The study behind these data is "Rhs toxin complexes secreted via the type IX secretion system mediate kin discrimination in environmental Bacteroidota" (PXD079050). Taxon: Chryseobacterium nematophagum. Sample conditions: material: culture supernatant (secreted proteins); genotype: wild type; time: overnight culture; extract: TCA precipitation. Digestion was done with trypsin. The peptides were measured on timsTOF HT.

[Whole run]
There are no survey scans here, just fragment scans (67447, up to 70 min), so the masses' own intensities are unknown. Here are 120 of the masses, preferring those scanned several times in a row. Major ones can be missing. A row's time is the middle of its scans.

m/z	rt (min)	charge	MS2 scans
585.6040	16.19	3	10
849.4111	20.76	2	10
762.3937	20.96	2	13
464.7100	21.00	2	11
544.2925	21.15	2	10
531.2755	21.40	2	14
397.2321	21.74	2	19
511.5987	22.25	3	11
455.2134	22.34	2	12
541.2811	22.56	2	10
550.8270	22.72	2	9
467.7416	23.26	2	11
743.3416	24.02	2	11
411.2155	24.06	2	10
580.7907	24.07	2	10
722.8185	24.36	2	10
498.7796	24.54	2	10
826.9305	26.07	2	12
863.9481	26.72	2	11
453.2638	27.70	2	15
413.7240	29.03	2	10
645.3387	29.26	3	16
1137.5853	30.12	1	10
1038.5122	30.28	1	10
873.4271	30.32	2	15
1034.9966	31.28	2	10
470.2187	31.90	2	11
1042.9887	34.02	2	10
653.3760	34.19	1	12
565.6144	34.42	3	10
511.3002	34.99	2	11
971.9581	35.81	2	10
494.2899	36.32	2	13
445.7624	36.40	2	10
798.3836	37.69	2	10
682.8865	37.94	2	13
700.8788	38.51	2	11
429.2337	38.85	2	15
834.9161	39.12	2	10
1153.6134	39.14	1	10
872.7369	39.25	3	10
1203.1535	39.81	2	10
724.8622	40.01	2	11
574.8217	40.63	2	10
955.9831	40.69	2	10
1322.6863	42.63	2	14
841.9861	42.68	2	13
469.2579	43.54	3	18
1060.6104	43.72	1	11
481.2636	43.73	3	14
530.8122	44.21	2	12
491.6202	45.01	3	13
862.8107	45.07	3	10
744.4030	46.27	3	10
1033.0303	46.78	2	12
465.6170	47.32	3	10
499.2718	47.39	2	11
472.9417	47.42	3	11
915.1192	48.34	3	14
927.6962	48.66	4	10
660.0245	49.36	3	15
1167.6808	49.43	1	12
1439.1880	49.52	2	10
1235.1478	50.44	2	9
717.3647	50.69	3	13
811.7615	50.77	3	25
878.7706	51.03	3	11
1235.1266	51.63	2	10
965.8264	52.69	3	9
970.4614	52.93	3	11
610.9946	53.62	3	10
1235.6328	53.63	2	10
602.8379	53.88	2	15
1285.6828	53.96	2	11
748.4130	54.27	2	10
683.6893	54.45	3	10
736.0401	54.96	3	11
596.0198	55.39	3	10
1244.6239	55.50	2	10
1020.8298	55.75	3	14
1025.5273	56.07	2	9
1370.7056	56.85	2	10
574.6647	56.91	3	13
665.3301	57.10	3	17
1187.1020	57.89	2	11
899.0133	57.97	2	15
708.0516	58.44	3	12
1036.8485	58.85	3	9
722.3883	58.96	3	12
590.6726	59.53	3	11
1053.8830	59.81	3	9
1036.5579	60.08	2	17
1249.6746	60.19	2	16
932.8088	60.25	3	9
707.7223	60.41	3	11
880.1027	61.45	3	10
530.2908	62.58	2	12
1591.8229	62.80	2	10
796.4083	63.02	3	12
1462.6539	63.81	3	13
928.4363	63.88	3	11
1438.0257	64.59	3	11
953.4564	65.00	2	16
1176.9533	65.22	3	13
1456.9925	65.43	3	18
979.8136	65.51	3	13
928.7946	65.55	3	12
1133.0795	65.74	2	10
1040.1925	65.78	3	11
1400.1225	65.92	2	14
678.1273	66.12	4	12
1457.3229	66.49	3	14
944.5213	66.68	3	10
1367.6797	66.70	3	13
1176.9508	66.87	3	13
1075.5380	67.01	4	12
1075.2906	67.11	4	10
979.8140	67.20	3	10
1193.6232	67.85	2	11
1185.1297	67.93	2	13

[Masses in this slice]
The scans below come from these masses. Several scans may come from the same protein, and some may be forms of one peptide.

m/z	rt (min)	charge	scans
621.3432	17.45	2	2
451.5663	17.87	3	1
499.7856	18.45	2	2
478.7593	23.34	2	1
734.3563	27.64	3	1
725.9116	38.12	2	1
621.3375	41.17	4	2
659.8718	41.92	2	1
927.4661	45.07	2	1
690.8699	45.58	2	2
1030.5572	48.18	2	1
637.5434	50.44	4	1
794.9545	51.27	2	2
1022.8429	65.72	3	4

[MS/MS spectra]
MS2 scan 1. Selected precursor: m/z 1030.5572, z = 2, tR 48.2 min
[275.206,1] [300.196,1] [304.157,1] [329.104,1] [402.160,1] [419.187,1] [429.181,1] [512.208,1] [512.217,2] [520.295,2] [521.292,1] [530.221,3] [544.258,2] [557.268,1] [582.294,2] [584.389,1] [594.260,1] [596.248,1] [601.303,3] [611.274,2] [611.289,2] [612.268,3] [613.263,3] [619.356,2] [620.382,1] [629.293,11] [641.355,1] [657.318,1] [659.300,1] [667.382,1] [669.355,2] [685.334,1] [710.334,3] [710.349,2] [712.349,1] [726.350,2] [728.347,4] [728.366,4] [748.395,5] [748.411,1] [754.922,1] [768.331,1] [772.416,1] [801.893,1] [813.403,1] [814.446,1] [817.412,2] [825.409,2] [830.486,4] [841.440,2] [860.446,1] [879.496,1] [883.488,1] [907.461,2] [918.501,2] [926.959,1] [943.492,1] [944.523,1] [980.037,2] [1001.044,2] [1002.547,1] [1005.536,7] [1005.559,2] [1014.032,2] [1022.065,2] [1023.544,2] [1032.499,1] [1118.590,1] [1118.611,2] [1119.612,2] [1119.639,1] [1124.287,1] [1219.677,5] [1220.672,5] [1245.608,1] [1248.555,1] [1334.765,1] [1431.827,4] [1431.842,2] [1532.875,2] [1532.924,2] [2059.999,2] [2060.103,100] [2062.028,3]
Rank 1: TANDQVVITLSGLEVNMKK
Probability: 99%
Fragment matches: {"275.21": "y2", "402.16": "b4", "512.21": "b5-H2O", "520.30": "y4", "530.22": "b5", "611.27": "b6-H2O", "612.27": "b6-NH3", "619.36": "y5", "629.29": "b6", "710.35": "b7-H2O", "728.37": "b7", "748.40": "y6", "841.44": "b8", "918.50": "y8", "944.52": "y17++", "980.04": "y18++", "1005.54": "y9", "1118.61": "y10", "1119.61": "y10 13C", "1219.68": "y11", "1220.67": "y11 13C", "1431.83": "y13", "2060.10": "parent"}

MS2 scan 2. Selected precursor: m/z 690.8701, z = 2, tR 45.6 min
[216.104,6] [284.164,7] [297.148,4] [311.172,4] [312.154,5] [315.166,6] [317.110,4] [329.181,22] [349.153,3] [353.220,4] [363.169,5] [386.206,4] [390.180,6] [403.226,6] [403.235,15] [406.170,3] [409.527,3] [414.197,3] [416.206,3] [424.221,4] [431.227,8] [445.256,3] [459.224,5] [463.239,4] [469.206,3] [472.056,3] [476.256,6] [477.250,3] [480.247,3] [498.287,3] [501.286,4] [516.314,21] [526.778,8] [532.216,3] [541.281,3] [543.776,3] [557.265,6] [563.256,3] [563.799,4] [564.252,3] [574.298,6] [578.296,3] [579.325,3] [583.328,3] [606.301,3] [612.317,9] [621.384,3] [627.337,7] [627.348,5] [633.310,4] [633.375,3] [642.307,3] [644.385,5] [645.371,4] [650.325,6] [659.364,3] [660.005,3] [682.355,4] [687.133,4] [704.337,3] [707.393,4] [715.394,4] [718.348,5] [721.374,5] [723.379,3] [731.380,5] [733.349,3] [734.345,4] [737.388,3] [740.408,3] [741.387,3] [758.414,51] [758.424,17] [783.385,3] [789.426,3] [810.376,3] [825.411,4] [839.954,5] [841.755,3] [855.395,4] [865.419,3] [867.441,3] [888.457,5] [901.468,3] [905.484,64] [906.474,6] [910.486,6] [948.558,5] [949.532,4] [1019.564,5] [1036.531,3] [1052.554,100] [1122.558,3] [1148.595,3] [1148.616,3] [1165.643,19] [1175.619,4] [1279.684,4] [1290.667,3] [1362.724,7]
Rank 1: TNIFFNQLANAK
Probability: 99%
Fragment matches: {"311.17": "b3-H2O", "312.15": "b3-NH3", "315.17": "y3-NH3", "329.18": "b3", "386.21": "y4-NH3", "390.18": "internal-FNQ", "403.23": "y4", "459.22": "b4-NH3", "476.26": "b4", "516.31": "y5", "526.78": "y9++", "583.33": "y10++", "606.30": "b5-NH3", "627.35": "y6-NH3", "644.39": "y6", "682.36": "parent-NH3++", "741.39": "y7-NH3", "758.41": "y7", "865.42": "b7", "888.46": "y8-NH3", "905.48": "y8", "1052.55": "y9", "1148.62": "y10-NH3", "1165.64": "y10", "1279.68": "y11"}

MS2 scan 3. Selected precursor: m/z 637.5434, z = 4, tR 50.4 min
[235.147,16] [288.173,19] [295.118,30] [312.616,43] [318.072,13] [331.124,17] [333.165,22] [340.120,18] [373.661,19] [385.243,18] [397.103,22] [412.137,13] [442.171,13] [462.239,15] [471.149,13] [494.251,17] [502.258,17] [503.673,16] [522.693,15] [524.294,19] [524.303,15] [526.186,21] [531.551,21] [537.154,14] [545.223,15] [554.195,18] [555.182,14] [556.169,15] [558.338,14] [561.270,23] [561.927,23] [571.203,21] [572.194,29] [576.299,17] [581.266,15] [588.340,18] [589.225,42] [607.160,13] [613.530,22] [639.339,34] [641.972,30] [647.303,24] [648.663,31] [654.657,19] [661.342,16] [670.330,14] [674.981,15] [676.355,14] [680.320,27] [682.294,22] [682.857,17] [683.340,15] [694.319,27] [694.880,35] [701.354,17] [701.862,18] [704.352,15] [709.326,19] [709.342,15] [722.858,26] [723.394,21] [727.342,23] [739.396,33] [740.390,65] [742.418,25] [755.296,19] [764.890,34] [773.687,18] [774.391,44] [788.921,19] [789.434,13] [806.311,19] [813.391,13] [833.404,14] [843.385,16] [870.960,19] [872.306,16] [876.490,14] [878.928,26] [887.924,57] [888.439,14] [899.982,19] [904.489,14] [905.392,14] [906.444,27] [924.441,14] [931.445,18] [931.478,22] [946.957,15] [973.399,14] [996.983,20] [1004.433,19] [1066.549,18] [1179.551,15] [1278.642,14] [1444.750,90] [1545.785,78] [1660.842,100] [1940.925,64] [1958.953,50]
Rank 1: TGSNNDPSDNTGLAHYLEHMVFK
Probability: 90%
Fragment matches: {"331.12": "internal-DNT", "524.29": "y4", "571.20": "b6-H2O", "572.19": "b6-NH3", "589.23": "b6", "661.34": "y5", "755.30": "b8-H2O", "764.89": "y13-NH3++", "878.93": "y15-H2O++", "887.92": "y15++", "931.45": "y16++", "1066.55": "y8", "1444.75": "y12", "1545.79": "y13", "1940.93": "y17-H2O", "1958.95": "y17"}

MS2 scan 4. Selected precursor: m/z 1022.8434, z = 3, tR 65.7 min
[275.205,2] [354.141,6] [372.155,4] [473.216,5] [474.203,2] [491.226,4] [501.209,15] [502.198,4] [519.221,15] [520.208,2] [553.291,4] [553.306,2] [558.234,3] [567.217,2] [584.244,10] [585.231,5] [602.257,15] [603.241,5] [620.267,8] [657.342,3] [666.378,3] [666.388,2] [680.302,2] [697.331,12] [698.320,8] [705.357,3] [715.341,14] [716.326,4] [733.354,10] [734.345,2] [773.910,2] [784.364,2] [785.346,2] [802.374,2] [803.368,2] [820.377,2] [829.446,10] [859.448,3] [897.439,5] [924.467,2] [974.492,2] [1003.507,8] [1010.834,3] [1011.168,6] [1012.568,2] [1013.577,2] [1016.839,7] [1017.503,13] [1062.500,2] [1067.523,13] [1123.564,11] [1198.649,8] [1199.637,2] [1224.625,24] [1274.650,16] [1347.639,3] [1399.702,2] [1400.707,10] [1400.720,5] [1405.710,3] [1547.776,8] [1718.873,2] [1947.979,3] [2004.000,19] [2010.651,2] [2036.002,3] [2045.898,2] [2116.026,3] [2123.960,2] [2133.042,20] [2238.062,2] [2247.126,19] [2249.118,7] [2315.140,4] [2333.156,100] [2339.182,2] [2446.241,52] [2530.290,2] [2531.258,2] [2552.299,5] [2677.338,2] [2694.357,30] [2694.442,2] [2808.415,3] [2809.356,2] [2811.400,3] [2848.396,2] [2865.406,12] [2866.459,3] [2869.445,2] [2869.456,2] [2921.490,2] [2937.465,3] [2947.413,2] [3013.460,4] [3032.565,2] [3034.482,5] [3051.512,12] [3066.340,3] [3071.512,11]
Rank 1: not identified
Seems to contain ions of: EAGNFTISLEGTEGLFSNGQAIYLYDKK (3+, m/z 1022.51): b4 372.16, b5 519.22, b6 620.27, y5 666.38, b7 733.35, y6 829.45, y10 1198.65, y18 2004.00, y19 2133.04, y21 2333.16, y22 2446.24, y24 2694.36, y25 2808.42

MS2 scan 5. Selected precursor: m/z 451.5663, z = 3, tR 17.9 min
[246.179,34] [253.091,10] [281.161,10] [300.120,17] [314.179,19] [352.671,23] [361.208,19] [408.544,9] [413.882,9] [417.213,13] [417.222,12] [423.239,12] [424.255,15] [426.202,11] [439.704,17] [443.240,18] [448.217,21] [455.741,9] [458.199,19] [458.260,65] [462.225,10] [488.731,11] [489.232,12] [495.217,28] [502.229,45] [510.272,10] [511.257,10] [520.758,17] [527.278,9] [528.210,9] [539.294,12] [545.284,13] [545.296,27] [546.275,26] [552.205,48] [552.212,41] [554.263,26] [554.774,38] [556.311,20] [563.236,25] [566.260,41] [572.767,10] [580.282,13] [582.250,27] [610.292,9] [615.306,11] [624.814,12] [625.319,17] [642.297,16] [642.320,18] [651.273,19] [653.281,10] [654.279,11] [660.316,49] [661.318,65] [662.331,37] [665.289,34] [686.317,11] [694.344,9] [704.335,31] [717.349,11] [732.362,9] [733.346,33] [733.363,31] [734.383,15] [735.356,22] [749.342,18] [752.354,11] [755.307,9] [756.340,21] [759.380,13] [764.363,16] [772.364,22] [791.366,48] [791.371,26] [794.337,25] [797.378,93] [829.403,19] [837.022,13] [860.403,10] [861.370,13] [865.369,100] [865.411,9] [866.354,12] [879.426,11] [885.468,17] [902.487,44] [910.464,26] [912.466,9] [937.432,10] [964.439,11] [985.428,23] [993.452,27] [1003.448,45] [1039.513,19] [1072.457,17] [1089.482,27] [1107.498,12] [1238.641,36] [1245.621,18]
Rank 1: NKAEIHDSPDVK
Probability: 99%
Fragment matches: {"246.18": "y2", "300.12": "internal-DSP", "314.18": "b3", "361.21": "y3", "426.20": "b4-NH3", "439.70": "b8-NH3++", "448.22": "b8++", "455.74": "y8++", "458.26": "y4", "495.22": "internal-EIHD", "511.26": "y9-H2O++", "527.28": "y5-H2O", "545.30": "y5", "554.26": "b10++", "556.31": "b5", "642.32": "y6-H2O", "660.32": "y6", "791.37": "b7-NH3", "797.38": "y7", "910.46": "y8", "1039.51": "y9", "1089.48": "b10-H2O", "1107.50": "b10", "1238.64": "y11"}

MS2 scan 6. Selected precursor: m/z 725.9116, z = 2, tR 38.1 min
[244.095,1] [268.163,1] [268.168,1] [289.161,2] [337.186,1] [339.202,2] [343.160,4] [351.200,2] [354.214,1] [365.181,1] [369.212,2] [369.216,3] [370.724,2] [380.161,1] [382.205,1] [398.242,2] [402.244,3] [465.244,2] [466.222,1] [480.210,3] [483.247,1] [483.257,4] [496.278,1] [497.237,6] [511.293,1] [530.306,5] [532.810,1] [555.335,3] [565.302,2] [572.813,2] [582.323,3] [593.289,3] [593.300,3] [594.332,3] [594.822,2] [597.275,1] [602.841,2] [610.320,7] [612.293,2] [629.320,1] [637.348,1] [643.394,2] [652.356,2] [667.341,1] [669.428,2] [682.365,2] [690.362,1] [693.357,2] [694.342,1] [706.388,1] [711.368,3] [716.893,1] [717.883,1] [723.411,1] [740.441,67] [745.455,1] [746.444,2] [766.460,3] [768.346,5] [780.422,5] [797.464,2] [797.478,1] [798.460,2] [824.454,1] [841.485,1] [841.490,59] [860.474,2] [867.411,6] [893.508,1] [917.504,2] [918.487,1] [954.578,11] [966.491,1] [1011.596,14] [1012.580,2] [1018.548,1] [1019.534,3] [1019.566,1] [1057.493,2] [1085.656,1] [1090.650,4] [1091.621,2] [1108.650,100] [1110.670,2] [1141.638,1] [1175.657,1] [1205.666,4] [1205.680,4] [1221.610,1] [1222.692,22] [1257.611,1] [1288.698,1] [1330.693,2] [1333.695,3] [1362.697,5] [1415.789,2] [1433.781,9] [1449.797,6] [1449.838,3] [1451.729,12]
Rank 1: VENPGITPIQLNR
Probability: 99%
Fragment matches: {"244.10": "internal-EN", "268.17": "internal-PGI", "289.16": "y2", "339.20": "internal-PIQ", "343.16": "b3", "369.21": "internal-PGIT", "370.72": "y6++", "402.24": "y3", "480.21": "b5-NH3", "497.24": "b5", "530.31": "y4", "582.32": "a6", "593.29": "b6-NH3", "602.84": "y11-H2O++", "610.32": "b6", "643.39": "y5", "693.36": "b7-H2O", "694.34": "b7-NH3", "711.37": "b7", "716.89": "parent-H2O++", "723.41": "y6-NH3", "740.44": "y6", "841.49": "y7", "954.58": "y8", "1011.60": "y9", "1090.65": "y10-H2O", "1091.62": "y10-NH3", "1108.65": "y10", "1205.67": "y11-NH3", "1222.69": "y11"}

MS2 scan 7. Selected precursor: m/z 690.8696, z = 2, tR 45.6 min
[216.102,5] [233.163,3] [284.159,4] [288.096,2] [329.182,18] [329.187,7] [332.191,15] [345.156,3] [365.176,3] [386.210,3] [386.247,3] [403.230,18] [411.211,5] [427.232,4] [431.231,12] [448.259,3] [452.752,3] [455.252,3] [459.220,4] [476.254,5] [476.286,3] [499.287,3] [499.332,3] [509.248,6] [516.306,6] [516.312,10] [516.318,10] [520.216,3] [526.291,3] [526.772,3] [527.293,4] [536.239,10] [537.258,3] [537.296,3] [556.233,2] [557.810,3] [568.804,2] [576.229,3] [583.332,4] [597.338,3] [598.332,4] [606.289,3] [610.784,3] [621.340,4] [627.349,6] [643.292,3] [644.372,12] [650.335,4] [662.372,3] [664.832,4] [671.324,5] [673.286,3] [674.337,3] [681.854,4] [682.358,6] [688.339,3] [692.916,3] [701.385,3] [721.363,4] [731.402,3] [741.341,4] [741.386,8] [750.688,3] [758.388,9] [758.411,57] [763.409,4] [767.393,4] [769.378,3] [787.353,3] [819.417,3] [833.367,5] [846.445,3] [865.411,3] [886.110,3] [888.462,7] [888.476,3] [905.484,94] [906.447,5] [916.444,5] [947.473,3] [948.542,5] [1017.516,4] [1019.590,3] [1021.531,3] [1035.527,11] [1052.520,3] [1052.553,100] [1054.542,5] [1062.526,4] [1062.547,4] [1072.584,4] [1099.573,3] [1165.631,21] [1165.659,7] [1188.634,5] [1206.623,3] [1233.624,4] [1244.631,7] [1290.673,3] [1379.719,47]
The same precursor as scan 2 and at about the same time. The peaks in common include scan 2's y5, y6, y7, y8, y9, y9++, y10 and y10++.
Rank 1: TNIFFNQLANAK
Probability: 99%
Fragment matches: {"329.18": "b3", "332.19": "y3", "386.21": "y4-NH3", "403.23": "y4", "427.23": "internal-NQLA", "459.22": "b4-NH3", "476.25": "b4", "499.29": "y5-NH3", "516.31": "y5", "526.77": "y9++", "583.33": "y10++", "606.29": "b5-NH3", "627.35": "y6-NH3", "644.37": "y6", "681.85": "parent-H2O++", "682.36": "parent-NH3++", "741.39": "y7-NH3", "758.41": "y7", "865.41": "b7", "888.46": "y8-NH3", "905.48": "y8", "1035.53": "y9-NH3", "1052.55": "y9", "1165.63": "y10"}

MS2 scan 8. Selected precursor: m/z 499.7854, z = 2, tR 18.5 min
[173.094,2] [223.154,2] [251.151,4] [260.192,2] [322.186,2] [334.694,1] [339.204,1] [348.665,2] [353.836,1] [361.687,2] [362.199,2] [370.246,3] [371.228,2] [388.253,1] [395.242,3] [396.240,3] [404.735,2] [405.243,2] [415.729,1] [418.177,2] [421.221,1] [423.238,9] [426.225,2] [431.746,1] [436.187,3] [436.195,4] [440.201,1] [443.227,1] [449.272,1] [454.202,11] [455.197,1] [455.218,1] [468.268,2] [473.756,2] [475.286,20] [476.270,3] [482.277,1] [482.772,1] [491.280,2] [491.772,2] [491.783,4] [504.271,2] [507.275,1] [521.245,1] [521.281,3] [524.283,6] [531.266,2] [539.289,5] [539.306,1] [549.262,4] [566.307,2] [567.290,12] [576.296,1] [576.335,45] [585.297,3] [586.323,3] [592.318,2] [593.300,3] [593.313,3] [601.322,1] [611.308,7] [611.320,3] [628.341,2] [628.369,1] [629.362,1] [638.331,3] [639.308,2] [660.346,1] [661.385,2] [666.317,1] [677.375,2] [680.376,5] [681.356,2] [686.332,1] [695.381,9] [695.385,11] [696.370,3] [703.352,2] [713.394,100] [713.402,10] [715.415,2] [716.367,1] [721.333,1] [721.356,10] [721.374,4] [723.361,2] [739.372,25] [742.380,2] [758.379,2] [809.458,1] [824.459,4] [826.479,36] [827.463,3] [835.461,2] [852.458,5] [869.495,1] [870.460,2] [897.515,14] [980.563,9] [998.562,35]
Rank 1: TAIHTSQIK
Probability: 99%
Fragment matches: {"173.09": "b2", "223.15": "internal-IH-CO", "251.15": "internal-IH", "322.19": "internal-AIH", "370.25": "y3-H2O", "371.23": "y3-NH3", "388.25": "y3", "395.24": "a4", "404.74": "y7-H2O++", "423.24": "b4", "454.20": "internal-HTSQ", "475.29": "y4", "524.28": "b5", "576.34": "y5", "593.30": "b6-H2O", "611.32": "b6", "695.39": "y6-H2O", "696.37": "y6-NH3", "713.39": "y6", "721.36": "b7-H2O", "739.37": "b7", "809.46": "y7-NH3", "824.46": "a8", "826.48": "y7", "852.46": "b8", "897.52": "y8", "998.56": "parent"}

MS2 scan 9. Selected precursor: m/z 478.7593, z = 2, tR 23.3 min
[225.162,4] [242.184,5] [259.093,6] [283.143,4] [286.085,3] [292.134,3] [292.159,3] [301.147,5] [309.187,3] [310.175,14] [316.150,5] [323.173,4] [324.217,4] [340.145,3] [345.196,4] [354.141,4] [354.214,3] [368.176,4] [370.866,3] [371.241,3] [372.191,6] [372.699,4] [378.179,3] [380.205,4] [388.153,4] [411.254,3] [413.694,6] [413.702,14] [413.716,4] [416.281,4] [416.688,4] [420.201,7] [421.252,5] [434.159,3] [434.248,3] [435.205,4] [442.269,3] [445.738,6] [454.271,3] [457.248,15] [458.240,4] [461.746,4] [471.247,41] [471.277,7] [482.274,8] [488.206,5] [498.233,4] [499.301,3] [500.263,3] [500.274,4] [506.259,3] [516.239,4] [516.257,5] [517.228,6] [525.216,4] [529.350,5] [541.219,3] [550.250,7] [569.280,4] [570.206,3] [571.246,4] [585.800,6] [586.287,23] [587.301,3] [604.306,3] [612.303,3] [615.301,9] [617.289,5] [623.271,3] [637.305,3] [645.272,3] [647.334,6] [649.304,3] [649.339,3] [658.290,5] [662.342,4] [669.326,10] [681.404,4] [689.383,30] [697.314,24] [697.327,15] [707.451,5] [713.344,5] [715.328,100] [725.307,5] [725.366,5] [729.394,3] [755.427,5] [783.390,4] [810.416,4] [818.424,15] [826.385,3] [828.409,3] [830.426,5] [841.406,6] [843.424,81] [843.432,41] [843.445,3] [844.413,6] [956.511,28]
Rank 1: LKEEFYK
Probability: 85%
Runners-up: anything else (15%)
Fragment matches: {"225.16": "b2-NH3", "242.18": "b2", "310.18": "y2", "413.70": "y6-NH3++", "457.25": "y3", "500.27": "b4", "586.29": "y4", "647.33": "b5", "697.31": "y5-H2O", "715.33": "y5", "810.42": "b6", "826.39": "y6-NH3", "843.42": "y6", "956.51": "parent"}

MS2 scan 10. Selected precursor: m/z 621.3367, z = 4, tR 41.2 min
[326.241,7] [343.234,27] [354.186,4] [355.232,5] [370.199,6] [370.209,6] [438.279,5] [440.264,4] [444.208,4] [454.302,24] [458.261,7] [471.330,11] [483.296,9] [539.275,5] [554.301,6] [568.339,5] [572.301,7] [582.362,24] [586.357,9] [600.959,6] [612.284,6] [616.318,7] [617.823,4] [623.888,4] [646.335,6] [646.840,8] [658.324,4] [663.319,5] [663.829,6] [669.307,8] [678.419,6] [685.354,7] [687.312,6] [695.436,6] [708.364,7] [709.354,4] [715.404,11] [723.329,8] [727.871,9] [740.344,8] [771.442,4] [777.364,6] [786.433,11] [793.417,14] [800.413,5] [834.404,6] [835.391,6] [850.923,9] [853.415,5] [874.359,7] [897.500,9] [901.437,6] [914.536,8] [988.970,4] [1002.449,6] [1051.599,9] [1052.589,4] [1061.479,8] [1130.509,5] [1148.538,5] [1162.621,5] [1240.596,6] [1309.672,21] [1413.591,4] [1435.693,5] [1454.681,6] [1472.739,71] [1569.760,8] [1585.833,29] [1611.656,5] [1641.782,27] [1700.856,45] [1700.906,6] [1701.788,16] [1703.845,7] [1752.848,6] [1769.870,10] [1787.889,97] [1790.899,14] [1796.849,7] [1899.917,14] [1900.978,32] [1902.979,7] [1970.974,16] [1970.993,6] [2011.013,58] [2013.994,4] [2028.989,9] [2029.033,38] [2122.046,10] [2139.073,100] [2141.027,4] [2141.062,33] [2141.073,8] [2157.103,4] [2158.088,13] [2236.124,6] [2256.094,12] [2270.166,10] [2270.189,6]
Rank 1: VLLQQISDLYEEHKAEKDPVK
Probability: 99%
Fragment matches: {"326.24": "b3", "343.23": "y3", "355.23": "internal-LLQ", "370.21": "internal-LQQ", "444.21": "internal-QISD", "454.30": "b4", "458.26": "y4", "483.30": "internal-LLQQ", "568.34": "y5-H2O", "582.36": "b5", "586.36": "y5", "646.34": "y11-H2O++", "646.84": "y11-NH3++", "678.42": "b6-NH3", "695.44": "b6", "715.40": "y6", "727.87": "y12-H2O++", "786.43": "y7", "793.42": "y13++", "850.92": "y14++", "897.50": "b8", "914.54": "y8", "1051.60": "y9", "1162.62": "y10-H2O", "1309.67": "y11", "1472.74": "y12", "1585.83": "y13", "1700.86": "y14", "1769.87": "y15-H2O", "1787.89": "y15", "1900.98": "y16", "2011.01": "y17-H2O", "2029.03": "y17", "2122.05": "b18-H2O", "2139.07": "y18-H2O", "2157.10": "y18", "2270.17": "y19"}

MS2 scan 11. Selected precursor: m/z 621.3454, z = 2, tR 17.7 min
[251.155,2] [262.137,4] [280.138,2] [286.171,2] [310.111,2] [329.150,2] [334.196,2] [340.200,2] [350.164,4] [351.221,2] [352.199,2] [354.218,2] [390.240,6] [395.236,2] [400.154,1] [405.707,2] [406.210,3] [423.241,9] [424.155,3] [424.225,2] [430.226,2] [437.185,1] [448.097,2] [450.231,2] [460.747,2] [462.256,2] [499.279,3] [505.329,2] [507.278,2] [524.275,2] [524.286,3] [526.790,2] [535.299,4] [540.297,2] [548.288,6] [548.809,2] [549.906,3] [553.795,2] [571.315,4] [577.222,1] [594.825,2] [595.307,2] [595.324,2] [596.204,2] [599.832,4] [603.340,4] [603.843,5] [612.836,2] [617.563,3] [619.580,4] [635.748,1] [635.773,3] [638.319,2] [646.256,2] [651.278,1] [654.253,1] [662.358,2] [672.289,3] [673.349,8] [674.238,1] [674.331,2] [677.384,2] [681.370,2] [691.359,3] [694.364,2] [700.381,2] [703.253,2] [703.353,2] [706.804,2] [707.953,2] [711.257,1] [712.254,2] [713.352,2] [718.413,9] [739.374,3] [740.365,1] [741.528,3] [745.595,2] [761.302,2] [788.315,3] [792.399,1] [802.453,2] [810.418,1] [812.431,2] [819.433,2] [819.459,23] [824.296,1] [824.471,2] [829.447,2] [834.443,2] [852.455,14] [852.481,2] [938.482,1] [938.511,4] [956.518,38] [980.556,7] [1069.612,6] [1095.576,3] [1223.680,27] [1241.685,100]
Relative to scan 8, the neutral mass is about 243.12 Da heavier. Shared peaks include that scan's b4, b5, b7 and b8. Moved by the same mass: scan 8's y4 to 718.41 (y6 here), y5 to 819.46 (y7 here), y6 to 956.52 (y8 here), y7 to 1069.61 (y9 here).
Rank 1: TAIHTSQIKDK
Probability: 99%
Fragment matches: {"262.14": "y2", "286.17": "b3", "352.20": "internal-IHT", "390.24": "y3", "423.24": "b4", "524.29": "b5", "526.79": "y9-NH3++", "535.30": "y9++", "548.29": "b10++", "612.84": "parent-NH3++", "718.41": "y6", "739.37": "b7", "819.46": "y7", "834.44": "b8-H2O", "852.46": "b8", "938.51": "y8-H2O", "956.52": "y8", "980.56": "b9", "1069.61": "y9", "1095.58": "b10", "1241.69": "parent"}

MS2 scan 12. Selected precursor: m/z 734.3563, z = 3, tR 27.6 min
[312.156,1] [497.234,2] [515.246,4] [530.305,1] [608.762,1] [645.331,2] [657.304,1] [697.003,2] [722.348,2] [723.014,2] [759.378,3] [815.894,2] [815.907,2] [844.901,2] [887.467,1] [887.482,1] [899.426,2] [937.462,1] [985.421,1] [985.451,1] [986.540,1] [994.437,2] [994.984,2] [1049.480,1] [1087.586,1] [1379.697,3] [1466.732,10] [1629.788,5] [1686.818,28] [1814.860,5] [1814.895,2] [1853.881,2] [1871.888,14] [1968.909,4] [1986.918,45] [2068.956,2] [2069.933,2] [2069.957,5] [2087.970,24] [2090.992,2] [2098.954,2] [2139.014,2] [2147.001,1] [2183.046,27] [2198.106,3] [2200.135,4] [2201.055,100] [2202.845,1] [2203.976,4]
Rank 1: LTDGQGYSYETVKNDQAGVR
Probability: 99%
Fragment matches: {"312.16": "b3-H2O", "497.23": "b5-H2O", "515.25": "b5", "530.31": "y5", "645.33": "y6", "759.38": "y7", "887.47": "y8", "899.43": "y16-NH3++", "985.42": "b9", "985.45": "y18-NH3++", "986.54": "y9", "1087.59": "y10", "1379.70": "y12", "1466.73": "y13", "1629.79": "y14", "1686.82": "y15", "1814.86": "y16", "1853.88": "y17-H2O", "1871.89": "y17", "1968.91": "y18-H2O", "1986.92": "y18", "2069.96": "y19-H2O", "2087.97": "y19", "2201.06": "parent"}

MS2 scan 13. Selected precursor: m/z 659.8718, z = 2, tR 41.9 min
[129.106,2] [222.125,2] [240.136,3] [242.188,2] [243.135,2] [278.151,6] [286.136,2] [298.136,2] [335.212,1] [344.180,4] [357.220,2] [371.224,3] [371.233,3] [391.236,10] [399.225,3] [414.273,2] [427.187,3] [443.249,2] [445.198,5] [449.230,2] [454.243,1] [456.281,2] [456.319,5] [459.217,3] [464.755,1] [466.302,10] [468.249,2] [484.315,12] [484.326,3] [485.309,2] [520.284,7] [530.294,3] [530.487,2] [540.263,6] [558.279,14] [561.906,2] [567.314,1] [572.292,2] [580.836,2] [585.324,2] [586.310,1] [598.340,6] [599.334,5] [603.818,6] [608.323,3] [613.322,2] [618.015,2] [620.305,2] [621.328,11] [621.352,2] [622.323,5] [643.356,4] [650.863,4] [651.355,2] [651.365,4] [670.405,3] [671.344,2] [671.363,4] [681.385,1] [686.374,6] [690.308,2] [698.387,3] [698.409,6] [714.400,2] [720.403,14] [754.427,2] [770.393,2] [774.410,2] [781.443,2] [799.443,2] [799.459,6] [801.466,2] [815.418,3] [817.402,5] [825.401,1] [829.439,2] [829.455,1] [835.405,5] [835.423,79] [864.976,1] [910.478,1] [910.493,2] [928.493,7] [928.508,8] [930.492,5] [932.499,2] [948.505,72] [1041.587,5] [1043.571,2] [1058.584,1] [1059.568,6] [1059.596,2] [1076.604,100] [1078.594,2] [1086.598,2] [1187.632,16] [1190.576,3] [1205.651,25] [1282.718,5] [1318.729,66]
Rank 1: LEKIDVTELMK
Probability: 99%
Fragment matches: {"242.19": "internal-KI", "243.14": "b2", "278.15": "y2", "344.18": "internal-TEL", "371.23": "b3", "391.24": "y3", "443.25": "internal-VTEL", "445.20": "internal-DVTE", "456.28": "internal-KIDV", "456.32": "a4", "464.76": "b8++", "466.30": "b4-H2O", "484.32": "b4", "520.28": "y4", "530.29": "y9-NH3++", "599.33": "b5", "621.33": "y5", "650.86": "parent-H2O++", "651.36": "parent-NH3++", "651.37": "parent-H2O++ 13C", "681.39": "b6-NH3", "698.41": "b6", "720.40": "y6", "781.44": "b7-H2O", "799.46": "b7", "817.40": "y7-H2O", "835.42": "y7", "910.49": "b8-H2O", "928.49": "b8", "930.49": "y8-H2O", "948.51": "y8", "1041.59": "b9", "1058.58": "y9-H2O", "1059.57": "y9-NH3", "1076.60": "y9", "1187.63": "y10-H2O", "1205.65": "y10", "1318.73": "parent"}

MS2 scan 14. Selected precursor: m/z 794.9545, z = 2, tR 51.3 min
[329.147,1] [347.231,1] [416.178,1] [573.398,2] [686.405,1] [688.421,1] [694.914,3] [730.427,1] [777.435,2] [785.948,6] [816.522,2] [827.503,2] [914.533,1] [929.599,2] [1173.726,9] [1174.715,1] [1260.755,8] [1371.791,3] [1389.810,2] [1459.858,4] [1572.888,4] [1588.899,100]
Rank 1: EAQSPFLKDLLSIK
Probability: 99%
Fragment matches: {"329.15": "b3", "347.23": "y3", "416.18": "b4", "573.40": "y5", "686.41": "y12-NH3++", "688.42": "y6", "694.91": "y12++", "730.43": "y13++", "785.95": "parent-H2O++", "816.52": "y7", "929.60": "y8", "1173.73": "y10", "1260.76": "y11", "1371.79": "y12-NH3", "1459.86": "y13", "1588.90": "parent"}

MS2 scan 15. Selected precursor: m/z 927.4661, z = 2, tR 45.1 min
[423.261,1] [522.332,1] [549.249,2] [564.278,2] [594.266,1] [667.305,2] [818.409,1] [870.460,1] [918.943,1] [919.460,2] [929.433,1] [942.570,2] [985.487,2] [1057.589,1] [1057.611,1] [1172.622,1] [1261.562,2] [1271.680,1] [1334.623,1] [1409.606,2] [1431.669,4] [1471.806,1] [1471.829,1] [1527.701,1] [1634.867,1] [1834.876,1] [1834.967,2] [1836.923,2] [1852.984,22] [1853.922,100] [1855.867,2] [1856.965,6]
Rank 1: FANNFFKDNYAVIYK
Probability: 90%
Fragment matches: {"423.26": "y3", "522.33": "y4", "594.27": "b5", "818.41": "y13++", "870.46": "y7", "918.94": "parent-NH3++", "985.49": "y8", "1261.56": "b10", "1431.67": "b12", "1527.70": "b13-NH3", "1853.92": "parent"}

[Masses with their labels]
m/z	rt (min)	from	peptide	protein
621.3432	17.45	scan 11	TAIHTSQIKDK	Insulinase family protein (A0A3M7LG34)
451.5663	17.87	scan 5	NKAEIHDSPDVK	Uncharacterized protein (A0A3M7LB99)
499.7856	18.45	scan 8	TAIHTSQIK	Insulinase family protein (A0A3M7LG34)
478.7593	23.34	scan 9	LKEEFYK	Insulinase family protein (A0A3M7LG34)
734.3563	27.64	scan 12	LTDGQGYSYETVKNDQAGVR	Insulinase family protein (A0A3M7LG34)
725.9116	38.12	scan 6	VENPGITPIQLNR	Insulinase family protein (A0A3M7LG34)
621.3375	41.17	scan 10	VLLQQISDLYEEHKAEKDPVK	Insulinase family protein (A0A3M7LG34)
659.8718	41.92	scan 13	LEKIDVTELMK	Insulinase family protein (A0A3M7LG34)
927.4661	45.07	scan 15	FANNFFKDNYAVIYK	Insulinase family protein (A0A3M7LG34)
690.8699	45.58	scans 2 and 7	TNIFFNQLANAK	Insulinase family protein (A0A3M7LG34)
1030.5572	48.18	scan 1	TANDQVVITLSGLEVNMKK	Insulinase family protein (A0A3M7LG34)
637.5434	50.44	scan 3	TGSNNDPSDNTGLAHYLEHMVFK	Insulinase family protein (A0A3M7LG34)
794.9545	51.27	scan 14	EAQSPFLKDLLSIK	Insulinase family protein (A0A3M7LG34)
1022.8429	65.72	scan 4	unknown	-

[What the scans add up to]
- Scans 1, 2, 3, 6, 7, 8, 9, 10, 11, 12, 13, 14 and 15: 12 peptides of Insulinase family protein (D1632_00705, A0A3M7LG34). These scans cover residues 26-45, 74-96, 111-131, 482-496, 507-533, 546-556, 605-611, 620-638, 703-713 and 890-901 of its 970 residues.